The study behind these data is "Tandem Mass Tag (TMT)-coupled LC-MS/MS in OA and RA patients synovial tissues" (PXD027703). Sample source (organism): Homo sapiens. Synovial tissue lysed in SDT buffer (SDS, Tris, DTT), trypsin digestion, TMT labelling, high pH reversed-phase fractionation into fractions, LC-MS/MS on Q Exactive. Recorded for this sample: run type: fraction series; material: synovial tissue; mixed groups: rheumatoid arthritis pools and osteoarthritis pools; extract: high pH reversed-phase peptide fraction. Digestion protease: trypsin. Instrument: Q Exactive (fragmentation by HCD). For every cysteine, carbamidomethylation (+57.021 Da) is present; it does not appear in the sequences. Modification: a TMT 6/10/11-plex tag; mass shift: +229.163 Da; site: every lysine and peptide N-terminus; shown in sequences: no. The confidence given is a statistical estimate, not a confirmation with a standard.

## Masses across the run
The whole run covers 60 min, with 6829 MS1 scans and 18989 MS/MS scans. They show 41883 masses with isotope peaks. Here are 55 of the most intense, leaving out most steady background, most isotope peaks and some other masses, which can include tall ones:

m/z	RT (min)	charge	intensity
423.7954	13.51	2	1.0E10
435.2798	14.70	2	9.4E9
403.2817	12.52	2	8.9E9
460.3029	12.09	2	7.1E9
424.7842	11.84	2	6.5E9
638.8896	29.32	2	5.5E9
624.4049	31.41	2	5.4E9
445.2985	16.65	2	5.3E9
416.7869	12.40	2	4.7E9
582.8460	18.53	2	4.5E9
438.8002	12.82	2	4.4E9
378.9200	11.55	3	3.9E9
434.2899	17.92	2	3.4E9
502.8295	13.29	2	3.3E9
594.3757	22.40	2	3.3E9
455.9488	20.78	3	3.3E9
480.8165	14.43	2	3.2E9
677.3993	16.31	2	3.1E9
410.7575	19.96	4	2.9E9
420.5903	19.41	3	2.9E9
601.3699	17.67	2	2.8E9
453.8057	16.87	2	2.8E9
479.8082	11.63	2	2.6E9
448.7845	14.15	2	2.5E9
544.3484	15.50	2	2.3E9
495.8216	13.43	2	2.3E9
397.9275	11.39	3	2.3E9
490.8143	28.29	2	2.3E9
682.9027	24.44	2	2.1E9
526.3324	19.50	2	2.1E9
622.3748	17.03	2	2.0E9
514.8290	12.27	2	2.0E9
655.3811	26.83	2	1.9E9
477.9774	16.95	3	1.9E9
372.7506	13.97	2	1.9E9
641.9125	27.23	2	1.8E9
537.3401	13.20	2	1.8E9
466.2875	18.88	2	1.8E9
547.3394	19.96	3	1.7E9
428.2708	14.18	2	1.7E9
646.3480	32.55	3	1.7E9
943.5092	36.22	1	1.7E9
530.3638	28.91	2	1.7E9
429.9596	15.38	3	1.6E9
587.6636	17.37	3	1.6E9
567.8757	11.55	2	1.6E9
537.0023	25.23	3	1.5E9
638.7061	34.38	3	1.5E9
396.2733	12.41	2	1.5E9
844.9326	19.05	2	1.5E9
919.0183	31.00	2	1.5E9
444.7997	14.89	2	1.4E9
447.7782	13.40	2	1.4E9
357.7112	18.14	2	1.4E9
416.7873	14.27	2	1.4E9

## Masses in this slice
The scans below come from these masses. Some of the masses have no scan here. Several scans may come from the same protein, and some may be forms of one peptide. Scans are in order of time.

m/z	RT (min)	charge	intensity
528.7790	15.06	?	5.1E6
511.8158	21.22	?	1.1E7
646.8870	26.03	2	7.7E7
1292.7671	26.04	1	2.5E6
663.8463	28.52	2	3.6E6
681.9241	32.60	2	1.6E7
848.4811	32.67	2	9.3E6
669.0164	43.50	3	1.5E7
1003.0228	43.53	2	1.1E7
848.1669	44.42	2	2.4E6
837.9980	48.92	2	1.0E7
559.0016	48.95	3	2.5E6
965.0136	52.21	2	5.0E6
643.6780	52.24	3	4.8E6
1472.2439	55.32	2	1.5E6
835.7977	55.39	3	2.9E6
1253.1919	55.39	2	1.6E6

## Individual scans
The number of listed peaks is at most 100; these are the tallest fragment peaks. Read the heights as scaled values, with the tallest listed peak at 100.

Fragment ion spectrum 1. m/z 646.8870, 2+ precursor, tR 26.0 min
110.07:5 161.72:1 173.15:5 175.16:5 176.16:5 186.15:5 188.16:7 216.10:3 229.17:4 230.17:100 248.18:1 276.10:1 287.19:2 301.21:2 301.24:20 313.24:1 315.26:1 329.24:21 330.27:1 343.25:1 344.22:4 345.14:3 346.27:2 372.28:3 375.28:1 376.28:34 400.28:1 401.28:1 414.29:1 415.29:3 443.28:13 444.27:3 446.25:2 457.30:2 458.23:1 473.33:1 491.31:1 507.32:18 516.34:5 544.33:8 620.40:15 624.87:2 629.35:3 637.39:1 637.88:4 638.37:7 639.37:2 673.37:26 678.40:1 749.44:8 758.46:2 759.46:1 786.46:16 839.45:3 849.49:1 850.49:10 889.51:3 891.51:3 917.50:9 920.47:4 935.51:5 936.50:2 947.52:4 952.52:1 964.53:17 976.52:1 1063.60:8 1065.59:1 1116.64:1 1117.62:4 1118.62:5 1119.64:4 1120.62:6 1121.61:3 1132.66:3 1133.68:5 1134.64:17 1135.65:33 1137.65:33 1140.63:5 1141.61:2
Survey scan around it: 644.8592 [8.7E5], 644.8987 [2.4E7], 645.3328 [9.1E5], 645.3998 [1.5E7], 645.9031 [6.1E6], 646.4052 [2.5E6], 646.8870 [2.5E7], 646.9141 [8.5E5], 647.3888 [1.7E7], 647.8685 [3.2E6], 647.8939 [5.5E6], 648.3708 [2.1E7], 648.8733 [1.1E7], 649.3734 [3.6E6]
Fragment matches: {"216.10": "int NT", "230.17": "whole tag", "301.24": "a1", "329.24": "b1", "345.14": "int NTE", "376.28": "y1", "415.29": "a2", "443.28": "b2", "458.23": "int NTEL", "507.32": "y2", "516.34": "a3", "544.33": "b3", "620.40": "y3", "637.88": "parent-H2O²⁺", "638.37": "parent-NH3²⁺", "673.37": "b4", "749.44": "y4", "758.46": "a5", "786.46": "b5", "850.49": "y5", "889.51": "a6", "917.50": "b6", "964.53": "y6"}
Potential peptides:
1. VNTELMK | very strong, 99%

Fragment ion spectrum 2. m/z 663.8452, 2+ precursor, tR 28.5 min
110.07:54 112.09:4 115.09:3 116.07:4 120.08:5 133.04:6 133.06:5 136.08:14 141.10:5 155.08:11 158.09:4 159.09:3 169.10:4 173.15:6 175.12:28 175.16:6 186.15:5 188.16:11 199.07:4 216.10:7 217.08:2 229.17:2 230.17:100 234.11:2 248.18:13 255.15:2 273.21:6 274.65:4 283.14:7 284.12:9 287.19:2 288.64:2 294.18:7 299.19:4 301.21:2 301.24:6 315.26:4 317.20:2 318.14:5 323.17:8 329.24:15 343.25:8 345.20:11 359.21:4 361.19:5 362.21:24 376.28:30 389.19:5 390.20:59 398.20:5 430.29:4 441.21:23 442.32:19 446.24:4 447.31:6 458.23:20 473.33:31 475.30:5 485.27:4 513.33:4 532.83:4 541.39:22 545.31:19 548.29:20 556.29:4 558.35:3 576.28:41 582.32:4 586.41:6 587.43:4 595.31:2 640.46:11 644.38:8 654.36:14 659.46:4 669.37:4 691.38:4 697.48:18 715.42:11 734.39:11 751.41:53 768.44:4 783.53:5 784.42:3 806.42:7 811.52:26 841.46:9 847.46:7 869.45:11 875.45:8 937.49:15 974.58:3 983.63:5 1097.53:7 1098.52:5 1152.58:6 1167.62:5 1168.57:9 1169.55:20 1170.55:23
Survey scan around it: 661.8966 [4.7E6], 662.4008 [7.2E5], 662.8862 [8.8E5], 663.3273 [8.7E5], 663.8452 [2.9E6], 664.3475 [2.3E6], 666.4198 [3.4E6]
Fragment matches: {"112.09": "immonium R-NH3", "133.04": "immonium C(cam)", "158.09": "y1-NH3", "159.09": "immonium W", "175.12": "y1", "230.17": "whole tag", "284.12": "int PGE", "294.18": "int PPV", "362.21": "a1", "390.20": "b1", "441.21": "y4-NH3", "458.23": "y4", "548.29": "a2", "576.28": "b2", "654.36": "y6", "734.39": "y7-NH3", "751.41": "y7", "841.46": "a5", "869.45": "b5", "937.49": "y8", "1152.58": "b8"}
Potential peptides:
1. CWPPVPGER | very strong, 99%

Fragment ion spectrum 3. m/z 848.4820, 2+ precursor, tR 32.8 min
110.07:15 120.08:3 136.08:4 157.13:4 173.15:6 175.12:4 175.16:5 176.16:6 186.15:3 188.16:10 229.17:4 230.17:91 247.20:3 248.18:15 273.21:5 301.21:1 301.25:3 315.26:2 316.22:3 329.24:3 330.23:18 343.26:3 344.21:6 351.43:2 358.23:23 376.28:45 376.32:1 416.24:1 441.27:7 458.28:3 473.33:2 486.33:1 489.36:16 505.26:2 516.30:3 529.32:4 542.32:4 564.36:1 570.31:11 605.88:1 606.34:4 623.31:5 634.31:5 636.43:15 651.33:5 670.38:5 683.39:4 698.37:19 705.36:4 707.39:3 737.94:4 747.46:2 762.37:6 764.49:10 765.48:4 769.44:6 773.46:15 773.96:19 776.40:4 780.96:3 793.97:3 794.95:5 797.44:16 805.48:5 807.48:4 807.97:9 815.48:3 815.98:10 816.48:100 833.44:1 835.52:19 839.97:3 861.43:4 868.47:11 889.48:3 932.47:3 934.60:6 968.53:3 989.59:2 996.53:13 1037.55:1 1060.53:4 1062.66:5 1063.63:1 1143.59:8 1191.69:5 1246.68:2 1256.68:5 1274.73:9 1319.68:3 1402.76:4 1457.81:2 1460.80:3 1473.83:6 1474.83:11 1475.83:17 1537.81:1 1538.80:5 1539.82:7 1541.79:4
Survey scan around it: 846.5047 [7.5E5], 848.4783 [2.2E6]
Fragment matches: {"120.08": "immonium F", "230.17": "whole tag", "330.23": "a1", "358.23": "b1", "376.28": "y1", "441.27": "b2-CH4SO", "489.36": "y2", "505.26": "b2", "570.31": "b3-CH4SO", "634.31": "b3", "636.43": "y3", "698.37": "b4-CH4SO", "747.46": "y4-NH3", "762.37": "b4", "764.49": "y4", "797.44": "b5-CH4SO", "816.48": "parent-CH4SO²⁺", "833.44": "a5", "835.52": "y5", "839.97": "parent-NH3²⁺", "861.43": "b5", "868.47": "b6-CH4SO", "932.47": "b6", "934.60": "y6", "996.53": "b7-CH4SO", "1060.53": "b7", "1062.66": "y7", "1143.59": "b8-CH4SO", "1191.69": "y8", "1256.68": "b9-CH4SO", "1274.73": "y9-CH4SO"}
Potential peptides:
1. QM(+15.99)EQVAQFLK | very strong, 99%

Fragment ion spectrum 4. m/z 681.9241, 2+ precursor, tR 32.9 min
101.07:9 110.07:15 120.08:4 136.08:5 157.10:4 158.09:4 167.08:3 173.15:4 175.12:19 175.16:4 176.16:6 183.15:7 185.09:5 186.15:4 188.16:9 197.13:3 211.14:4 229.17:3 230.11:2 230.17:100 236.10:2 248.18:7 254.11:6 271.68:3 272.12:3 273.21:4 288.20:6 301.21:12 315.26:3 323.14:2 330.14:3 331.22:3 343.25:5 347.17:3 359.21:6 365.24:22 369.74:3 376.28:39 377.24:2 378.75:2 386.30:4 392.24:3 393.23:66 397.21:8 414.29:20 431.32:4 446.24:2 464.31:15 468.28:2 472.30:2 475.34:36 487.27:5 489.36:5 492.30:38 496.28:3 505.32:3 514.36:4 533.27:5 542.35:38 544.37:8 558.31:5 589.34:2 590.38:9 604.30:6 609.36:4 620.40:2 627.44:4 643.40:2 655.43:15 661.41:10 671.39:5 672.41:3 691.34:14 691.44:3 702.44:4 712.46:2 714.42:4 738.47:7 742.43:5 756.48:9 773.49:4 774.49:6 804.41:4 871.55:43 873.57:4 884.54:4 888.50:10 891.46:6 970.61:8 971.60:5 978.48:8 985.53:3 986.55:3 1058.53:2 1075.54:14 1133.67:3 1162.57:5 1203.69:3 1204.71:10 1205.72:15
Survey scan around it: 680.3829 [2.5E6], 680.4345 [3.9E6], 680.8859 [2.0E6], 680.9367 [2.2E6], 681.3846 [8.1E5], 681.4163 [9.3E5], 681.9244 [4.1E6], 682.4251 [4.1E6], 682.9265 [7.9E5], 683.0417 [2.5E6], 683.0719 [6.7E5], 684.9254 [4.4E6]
Fragment matches: {"136.08": "immonium Y", "230.17": "whole tag", "365.24": "a1", "376.28": "y1", "378.75": "y5-H2O²⁺", "393.23": "b1", "397.21": "int PLAD", "464.31": "a2", "475.34": "y2", "492.30": "b2", "496.28": "int PLADV", "590.38": "y3", "643.40": "y4-H2O", "661.41": "y4", "702.44": "b4", "756.48": "y5-H2O", "774.49": "y5", "871.55": "y6", "888.50": "b6", "970.61": "y7"}
Potential peptides:
1. YVPLADVK | very strong, 99%

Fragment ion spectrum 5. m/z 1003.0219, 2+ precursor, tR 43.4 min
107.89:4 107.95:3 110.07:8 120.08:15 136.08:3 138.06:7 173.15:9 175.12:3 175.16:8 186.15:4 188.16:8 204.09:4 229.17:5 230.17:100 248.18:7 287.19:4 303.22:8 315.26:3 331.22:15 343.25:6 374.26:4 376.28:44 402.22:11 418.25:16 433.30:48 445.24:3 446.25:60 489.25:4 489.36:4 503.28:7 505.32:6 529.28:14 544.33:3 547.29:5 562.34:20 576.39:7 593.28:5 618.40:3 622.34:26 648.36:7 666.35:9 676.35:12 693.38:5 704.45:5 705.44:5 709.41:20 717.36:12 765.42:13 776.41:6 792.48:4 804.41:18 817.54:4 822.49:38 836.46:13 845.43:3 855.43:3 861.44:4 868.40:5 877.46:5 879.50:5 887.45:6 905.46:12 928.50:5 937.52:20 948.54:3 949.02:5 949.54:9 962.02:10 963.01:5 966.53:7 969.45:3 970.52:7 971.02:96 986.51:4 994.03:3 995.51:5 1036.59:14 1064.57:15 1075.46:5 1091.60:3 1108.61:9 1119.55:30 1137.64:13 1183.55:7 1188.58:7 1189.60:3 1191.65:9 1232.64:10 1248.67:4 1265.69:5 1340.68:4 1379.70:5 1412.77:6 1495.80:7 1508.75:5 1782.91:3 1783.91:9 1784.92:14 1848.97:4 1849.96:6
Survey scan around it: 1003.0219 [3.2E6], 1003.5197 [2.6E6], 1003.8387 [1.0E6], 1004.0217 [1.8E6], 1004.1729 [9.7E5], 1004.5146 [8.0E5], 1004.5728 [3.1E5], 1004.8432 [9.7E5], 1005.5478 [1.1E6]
Fragment matches: {"120.08": "immonium F", "230.17": "whole tag", "303.22": "a1", "331.22": "b1", "376.28": "y1", "418.25": "a2", "433.30": "y2", "446.25": "b2", "529.28": "b3-CH4SO", "544.33": "y3-H2O", "562.34": "y3", "593.28": "b3", "676.35": "b4-CH4SO", "709.41": "y4", "804.41": "b5-CH4SO", "822.49": "y5", "868.40": "b5", "905.46": "b6-CH4SO", "937.52": "y6", "969.45": "b6", "971.02": "parent-CH4SO²⁺", "1036.59": "y7", "1119.55": "b8-CH4SO", "1137.64": "y8", "1183.55": "b8", "1232.64": "b9-CH4SO", "1248.67": "y9-NH3", "1265.69": "y9", "1379.70": "b10-CH4SO", "1412.77": "y10", "1495.80": "y11-CH4SO", "1508.75": "b11-CH4SO"}
Potential peptides:
1. TDM(+15.99)FQTVDLFEGK | very strong, 99%

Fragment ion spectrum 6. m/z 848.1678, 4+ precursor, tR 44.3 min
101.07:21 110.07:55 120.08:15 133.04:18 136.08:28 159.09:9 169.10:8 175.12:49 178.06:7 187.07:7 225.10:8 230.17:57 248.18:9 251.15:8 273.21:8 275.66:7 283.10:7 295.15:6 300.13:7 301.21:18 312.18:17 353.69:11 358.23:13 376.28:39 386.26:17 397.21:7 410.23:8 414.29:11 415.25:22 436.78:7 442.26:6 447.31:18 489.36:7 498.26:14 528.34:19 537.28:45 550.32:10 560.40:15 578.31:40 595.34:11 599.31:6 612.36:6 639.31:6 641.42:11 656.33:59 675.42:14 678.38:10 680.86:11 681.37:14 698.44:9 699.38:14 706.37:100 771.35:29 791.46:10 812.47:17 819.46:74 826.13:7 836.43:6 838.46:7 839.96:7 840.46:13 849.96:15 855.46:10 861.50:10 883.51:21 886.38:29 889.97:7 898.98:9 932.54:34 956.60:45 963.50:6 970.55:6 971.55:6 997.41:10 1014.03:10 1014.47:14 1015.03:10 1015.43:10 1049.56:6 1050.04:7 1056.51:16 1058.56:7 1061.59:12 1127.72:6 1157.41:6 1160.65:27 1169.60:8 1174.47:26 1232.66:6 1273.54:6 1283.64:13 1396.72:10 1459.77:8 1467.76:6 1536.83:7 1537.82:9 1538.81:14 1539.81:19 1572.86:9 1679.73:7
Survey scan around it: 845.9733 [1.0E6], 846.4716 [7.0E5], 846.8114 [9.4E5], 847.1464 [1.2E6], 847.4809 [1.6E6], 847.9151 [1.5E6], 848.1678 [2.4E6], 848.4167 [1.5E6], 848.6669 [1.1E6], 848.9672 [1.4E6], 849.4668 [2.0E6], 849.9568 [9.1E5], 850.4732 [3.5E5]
Fragment matches: {"101.07": "immonium Q", "110.07": "immonium H", "120.08": "immonium F", "133.04": "immonium C(cam)", "136.08": "immonium Y", "159.09": "immonium W", "175.12": "y1", "187.07": "int EG", "225.10": "int HS", "230.17": "whole tag", "251.15": "int LH", "295.15": "y2-NH3", "312.18": "y2", "358.23": "b1", "415.25": "b2", "498.26": "y3", "550.32": "a3", "578.31": "b3", "599.31": "y4", "656.33": "y5", "678.38": "a4", "706.37": "b4", "771.35": "y6", "791.46": "a5", "819.46": "b5", "855.46": "b13²⁺", "886.38": "y7", "889.97": "b14-H2O²⁺", "898.98": "b14²⁺", "932.54": "b6", "963.50": "b15-H2O²⁺", "997.41": "y8-NH3", "1014.03": "b16-H2O²⁺", "1050.04": "b17-NH3²⁺", "1058.56": "b17²⁺", "1061.59": "b7", "1174.47": "y9", "1232.66": "b9", "1273.54": "y10", "1459.77": "b11", "1572.86": "b12", "1679.73": "y14"}
Potential peptides:
1. QGYQLIEGNQVLHSFTAVCQDDGTWHR with an M+1 precursor | very strong, 99%

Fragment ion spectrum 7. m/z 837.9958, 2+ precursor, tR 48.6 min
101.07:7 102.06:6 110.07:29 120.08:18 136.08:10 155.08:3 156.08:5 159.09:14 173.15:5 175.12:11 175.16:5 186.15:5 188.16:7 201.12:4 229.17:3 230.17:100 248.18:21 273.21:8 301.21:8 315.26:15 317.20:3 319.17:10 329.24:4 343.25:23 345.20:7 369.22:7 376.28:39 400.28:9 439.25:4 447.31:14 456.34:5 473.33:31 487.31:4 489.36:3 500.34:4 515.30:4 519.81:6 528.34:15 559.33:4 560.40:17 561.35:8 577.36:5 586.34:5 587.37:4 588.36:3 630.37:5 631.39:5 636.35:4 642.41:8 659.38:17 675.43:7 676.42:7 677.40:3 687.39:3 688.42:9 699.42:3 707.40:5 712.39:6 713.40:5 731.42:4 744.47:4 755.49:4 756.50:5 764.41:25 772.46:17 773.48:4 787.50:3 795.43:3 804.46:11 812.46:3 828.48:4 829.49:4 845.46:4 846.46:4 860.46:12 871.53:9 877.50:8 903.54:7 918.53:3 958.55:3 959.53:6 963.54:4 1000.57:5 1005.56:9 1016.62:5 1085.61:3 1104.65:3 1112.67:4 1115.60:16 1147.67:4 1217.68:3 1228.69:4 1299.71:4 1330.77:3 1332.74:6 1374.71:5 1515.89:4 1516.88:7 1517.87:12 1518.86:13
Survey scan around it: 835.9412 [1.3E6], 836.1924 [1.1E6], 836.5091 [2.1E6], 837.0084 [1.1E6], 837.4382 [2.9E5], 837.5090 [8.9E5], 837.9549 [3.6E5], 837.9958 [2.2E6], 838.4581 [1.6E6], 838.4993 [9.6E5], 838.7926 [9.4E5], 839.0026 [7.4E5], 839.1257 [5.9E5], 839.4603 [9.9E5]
Fragment matches: {"101.07": "immonium Q", "102.06": "immonium E", "230.17": "whole tag", "315.26": "a1", "343.25": "b1", "376.28": "y1", "400.28": "b2", "447.31": "y2", "500.34": "a3", "528.34": "b3", "560.40": "y3", "659.38": "b4", "675.43": "y4", "772.46": "b5", "804.46": "y5", "829.49": "parent-NH3²⁺", "871.53": "b6", "903.54": "y6", "1000.57": "b7", "1016.62": "y7", "1115.60": "b8", "1147.67": "y8", "1228.69": "b9", "1299.71": "b10", "1332.74": "y10"}
Potential peptides:
1. LGQMLVEDIAK | very strong, 99%

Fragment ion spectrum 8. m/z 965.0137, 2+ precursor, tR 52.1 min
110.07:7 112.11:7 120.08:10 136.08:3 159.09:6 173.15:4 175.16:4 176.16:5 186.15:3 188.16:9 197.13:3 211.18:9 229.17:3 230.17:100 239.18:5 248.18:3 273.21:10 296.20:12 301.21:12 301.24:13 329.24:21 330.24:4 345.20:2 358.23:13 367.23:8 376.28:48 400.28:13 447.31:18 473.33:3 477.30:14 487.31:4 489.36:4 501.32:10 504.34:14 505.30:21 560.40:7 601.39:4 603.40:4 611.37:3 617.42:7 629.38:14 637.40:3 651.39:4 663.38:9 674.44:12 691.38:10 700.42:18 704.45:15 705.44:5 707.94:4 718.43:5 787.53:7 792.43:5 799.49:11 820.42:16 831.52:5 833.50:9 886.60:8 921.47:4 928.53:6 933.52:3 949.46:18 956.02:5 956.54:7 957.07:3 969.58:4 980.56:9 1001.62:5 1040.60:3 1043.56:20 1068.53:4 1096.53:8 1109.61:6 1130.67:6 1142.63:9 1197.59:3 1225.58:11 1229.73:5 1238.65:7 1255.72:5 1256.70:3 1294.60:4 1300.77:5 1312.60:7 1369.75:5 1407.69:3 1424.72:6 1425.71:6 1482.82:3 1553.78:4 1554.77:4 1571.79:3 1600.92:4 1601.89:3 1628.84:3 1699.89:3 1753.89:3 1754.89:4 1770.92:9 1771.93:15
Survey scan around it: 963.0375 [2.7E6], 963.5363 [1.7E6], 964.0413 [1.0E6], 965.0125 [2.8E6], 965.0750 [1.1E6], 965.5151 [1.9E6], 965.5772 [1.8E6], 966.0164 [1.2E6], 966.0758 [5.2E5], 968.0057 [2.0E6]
Fragment matches: {"120.08": "immonium F", "159.09": "immonium W", "230.17": "whole tag", "273.21": "a1", "301.21": "b1", "330.24": "a2", "358.23": "b2", "376.28": "y1", "477.30": "a3", "487.31": "y2-NH3", "504.34": "y2", "505.30": "b3", "617.42": "y3", "663.38": "a4", "691.38": "b4", "704.45": "y4", "792.43": "a5", "820.42": "b5", "833.50": "y5", "921.47": "a6", "949.46": "b6", "956.02": "parent-H2O²⁺", "980.56": "y6", "1068.53": "a7", "1096.53": "b7", "1109.61": "y7", "1197.59": "a8", "1225.58": "b8", "1238.65": "y8", "1294.60": "b9-H2O", "1312.60": "b9", "1407.69": "b10-H2O", "1424.72": "y9", "1425.71": "b10", "1553.78": "y10-H2O", "1554.77": "y10-NH3", "1571.79": "y10", "1628.84": "y11"}
Potential peptides:
1. AGFWEEFESLQK | very strong, 99%

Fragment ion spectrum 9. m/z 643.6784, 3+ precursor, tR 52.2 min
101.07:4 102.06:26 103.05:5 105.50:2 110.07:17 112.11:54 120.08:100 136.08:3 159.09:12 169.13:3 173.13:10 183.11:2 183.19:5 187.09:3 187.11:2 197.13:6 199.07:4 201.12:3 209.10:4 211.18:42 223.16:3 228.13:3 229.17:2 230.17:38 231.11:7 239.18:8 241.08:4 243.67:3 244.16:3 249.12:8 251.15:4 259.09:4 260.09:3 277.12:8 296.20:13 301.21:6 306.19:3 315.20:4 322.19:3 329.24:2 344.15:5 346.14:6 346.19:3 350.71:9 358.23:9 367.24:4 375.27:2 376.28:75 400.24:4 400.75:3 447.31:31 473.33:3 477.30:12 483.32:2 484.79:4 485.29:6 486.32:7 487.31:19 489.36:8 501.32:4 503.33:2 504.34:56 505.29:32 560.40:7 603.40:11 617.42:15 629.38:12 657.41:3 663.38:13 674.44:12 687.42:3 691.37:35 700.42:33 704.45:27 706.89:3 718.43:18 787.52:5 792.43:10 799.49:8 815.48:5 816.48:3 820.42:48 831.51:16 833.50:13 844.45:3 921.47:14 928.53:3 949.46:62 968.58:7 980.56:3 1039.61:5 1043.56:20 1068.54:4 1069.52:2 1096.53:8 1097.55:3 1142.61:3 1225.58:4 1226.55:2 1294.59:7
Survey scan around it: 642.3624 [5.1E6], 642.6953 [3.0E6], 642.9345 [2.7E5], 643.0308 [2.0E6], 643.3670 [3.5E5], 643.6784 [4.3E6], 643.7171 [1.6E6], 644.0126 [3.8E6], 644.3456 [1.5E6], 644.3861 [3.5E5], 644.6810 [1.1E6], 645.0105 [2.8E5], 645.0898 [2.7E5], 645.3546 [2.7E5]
Same neutral mass as scan 8, in a different charge state and at about the same time. The peaks in common include that scan's b7, b8, y1, y2, y3, y4, y5 and y6.
Fragment matches: {"101.07": "immonium Q", "102.06": "immonium E", "120.08": "immonium F", "159.09": "immonium W", "173.13": "int SL-CO", "183.11": "int SL-H2O", "201.12": "int SL", "230.17": "whole tag", "241.08": "int EE-H2O", "244.16": "y2-NH3²⁺", "249.12": "int EF-CO", "259.09": "int EE", "277.12": "int EF", "301.21": "b1", "358.23": "b2", "376.28": "y1", "477.30": "a3", "486.32": "y2-H2O", "487.31": "y2-NH3", "504.34": "y2", "617.42": "y3", "663.38": "a4", "687.42": "y4-NH3", "691.37": "b4", "704.45": "y4", "792.43": "a5", "815.48": "y5-H2O", "816.48": "y5-NH3", "820.42": "b5", "833.50": "y5", "921.47": "a6", "949.46": "b6", "980.56": "y6", "1068.54": "a7", "1096.53": "b7", "1225.58": "b8", "1294.59": "b9-H2O"}
Potential peptides:
1. AGFWEEFESLQK | very strong, 99%

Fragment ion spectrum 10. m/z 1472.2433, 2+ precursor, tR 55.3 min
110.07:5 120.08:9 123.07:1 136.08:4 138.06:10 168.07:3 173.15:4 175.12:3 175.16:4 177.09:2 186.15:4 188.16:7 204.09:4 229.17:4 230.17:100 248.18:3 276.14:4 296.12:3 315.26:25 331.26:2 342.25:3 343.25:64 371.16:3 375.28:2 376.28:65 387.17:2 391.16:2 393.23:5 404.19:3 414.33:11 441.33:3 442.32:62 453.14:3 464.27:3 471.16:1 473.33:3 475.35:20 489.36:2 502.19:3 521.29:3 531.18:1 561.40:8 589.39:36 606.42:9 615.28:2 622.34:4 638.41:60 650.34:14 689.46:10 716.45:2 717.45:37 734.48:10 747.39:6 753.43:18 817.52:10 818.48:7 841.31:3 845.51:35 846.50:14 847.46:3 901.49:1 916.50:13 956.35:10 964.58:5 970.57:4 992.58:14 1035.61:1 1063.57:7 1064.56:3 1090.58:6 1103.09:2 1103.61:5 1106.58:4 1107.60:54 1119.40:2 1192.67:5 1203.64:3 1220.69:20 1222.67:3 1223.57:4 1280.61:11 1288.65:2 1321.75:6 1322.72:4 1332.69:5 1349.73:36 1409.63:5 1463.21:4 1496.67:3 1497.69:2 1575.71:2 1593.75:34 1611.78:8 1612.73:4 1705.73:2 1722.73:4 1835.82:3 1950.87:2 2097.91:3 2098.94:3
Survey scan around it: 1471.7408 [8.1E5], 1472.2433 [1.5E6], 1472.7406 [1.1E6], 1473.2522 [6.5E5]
Fragment matches: {"120.08": "immonium F", "136.08": "immonium Y", "230.17": "whole tag", "276.14": "int FQ", "315.26": "a1", "343.25": "b1", "371.16": "int PSEG", "376.28": "y1", "391.16": "int QFD", "404.19": "int FQQ", "414.33": "a2", "442.32": "b2", "475.35": "y2", "531.18": "int PSEGC", "561.40": "a3", "589.39": "b3", "638.41": "y3", "689.46": "a4", "717.45": "b4", "753.43": "y4", "817.52": "a5", "845.51": "b5", "916.50": "y5", "964.58": "a6", "992.58": "b6", "1063.57": "y6", "1090.58": "b7-NH3", "1107.60": "b7", "1220.69": "b8", "1280.61": "y8", "1349.73": "b9", "1593.75": "y11"}
Potential peptides:
1. LVFQQFDLEPSEGCFYDYVK with an M+1 precursor | very strong, 99%

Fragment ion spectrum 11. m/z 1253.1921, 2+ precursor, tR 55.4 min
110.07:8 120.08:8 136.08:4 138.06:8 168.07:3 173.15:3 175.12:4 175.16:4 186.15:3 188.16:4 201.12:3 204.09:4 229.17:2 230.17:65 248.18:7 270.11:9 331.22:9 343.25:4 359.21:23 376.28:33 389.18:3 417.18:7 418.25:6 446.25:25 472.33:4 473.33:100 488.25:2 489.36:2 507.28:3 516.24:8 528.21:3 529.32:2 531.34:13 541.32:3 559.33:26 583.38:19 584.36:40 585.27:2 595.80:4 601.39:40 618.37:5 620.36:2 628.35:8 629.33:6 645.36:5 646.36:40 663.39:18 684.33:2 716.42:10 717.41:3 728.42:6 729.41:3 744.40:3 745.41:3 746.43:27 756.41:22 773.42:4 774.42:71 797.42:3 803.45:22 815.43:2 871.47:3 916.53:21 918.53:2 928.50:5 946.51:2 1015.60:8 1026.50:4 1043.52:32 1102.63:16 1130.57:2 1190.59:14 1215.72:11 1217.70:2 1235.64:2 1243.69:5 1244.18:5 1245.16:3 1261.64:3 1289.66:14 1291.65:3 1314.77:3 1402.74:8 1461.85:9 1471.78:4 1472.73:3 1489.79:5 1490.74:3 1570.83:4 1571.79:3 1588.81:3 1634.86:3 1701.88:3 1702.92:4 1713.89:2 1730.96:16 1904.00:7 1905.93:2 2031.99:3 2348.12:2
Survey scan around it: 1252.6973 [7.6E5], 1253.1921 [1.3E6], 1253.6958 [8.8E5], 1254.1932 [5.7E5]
Fragment matches: {"120.08": "immonium F", "201.12": "int SL", "230.17": "whole tag", "270.11": "int PGD", "331.22": "a1", "359.21": "b1", "376.28": "y1", "417.18": "int PGDF", "418.25": "a2", "446.25": "b2", "473.33": "y2", "516.24": "int PGDFV", "531.34": "a3", "541.32": "b3-H2O", "559.33": "b3", "583.38": "y3-H2O", "584.36": "y3-NH3", "601.39": "y3", "618.37": "a4", "628.35": "b4-H2O", "629.33": "int PGDFVL", "646.36": "b4", "716.42": "y4", "746.43": "a5", "756.41": "b5-H2O", "774.42": "b5", "803.45": "y5", "871.47": "b6", "916.53": "y6", "928.50": "b7", "1015.60": "y7", "1026.50": "b8-NH3", "1043.52": "b8", "1102.63": "y8", "1190.59": "b9", "1215.72": "y9", "1243.69": "parent-H2O²⁺", "1244.18": "parent-NH3²⁺", "1289.66": "b10", "1402.74": "b11", "1461.85": "y11", "1471.78": "b12-H2O", "1489.79": "b12", "1570.83": "b13-H2O", "1730.96": "y14", "1904.00": "b16"}
Potential peptides:
1. ESLSQPGDFVLSVLSDQPK with an M+1 precursor | very strong, 99%

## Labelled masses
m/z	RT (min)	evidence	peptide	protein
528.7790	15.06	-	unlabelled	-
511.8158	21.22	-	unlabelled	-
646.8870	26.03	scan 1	VNTELMK	TPP1
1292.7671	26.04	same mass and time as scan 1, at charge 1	VNTELMK	TPP1
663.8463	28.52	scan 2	CWPPVPGER	GGT5
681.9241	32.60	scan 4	YVPLADVK	TMPO
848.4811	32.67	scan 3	QM(+15.99)EQVAQFLK	TAGLN
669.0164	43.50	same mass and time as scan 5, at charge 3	TDM(+15.99)FQTVDLFEGK	TAGLN
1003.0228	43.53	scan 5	TDM(+15.99)FQTVDLFEGK	TAGLN
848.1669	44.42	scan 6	QGYQLIEGNQVLHSFTAVCQDDGTWHR with an M+1 precursor	C1R
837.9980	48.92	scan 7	LGQMLVEDIAK	GGT5
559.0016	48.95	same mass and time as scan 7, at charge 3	LGQMLVEDIAK	GGT5
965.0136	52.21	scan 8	AGFWEEFESLQK	PTPN6
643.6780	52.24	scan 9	AGFWEEFESLQK	PTPN6
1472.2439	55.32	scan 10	LVFQQFDLEPSEGCFYDYVK with an M+1 precursor	C1R
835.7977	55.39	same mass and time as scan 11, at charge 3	ESLSQPGDFVLSVLSDQPK with an M+1 precursor	PTPN6
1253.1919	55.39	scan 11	ESLSQPGDFVLSVLSDQPK with an M+1 precursor	PTPN6

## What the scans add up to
- Scans 2 and 7: 2 peptides of Glutathione hydrolase 5 proenzyme (GGT5, P36269). These scans cover residues 240-250 and 458-466 of its 586 residues.
- Scans 3 and 5: 2 peptides of Transgelin (TAGLN, Q01995). These scans cover residues 90-99 and 109-121 of its 201 residues.
- Scans 6 and 10: 2 peptides of Complement C1r subcomponent (C1R, P00736). These scans cover residues 58-77 and 340-366 of its 705 residues.
- Scans 8, 9 and 11: 2 peptides of Tyrosine-protein phosphatase non-receptor type 6 (PTPN6, P29350). These scans cover residues 137-155 and 242-253 of its 595 residues.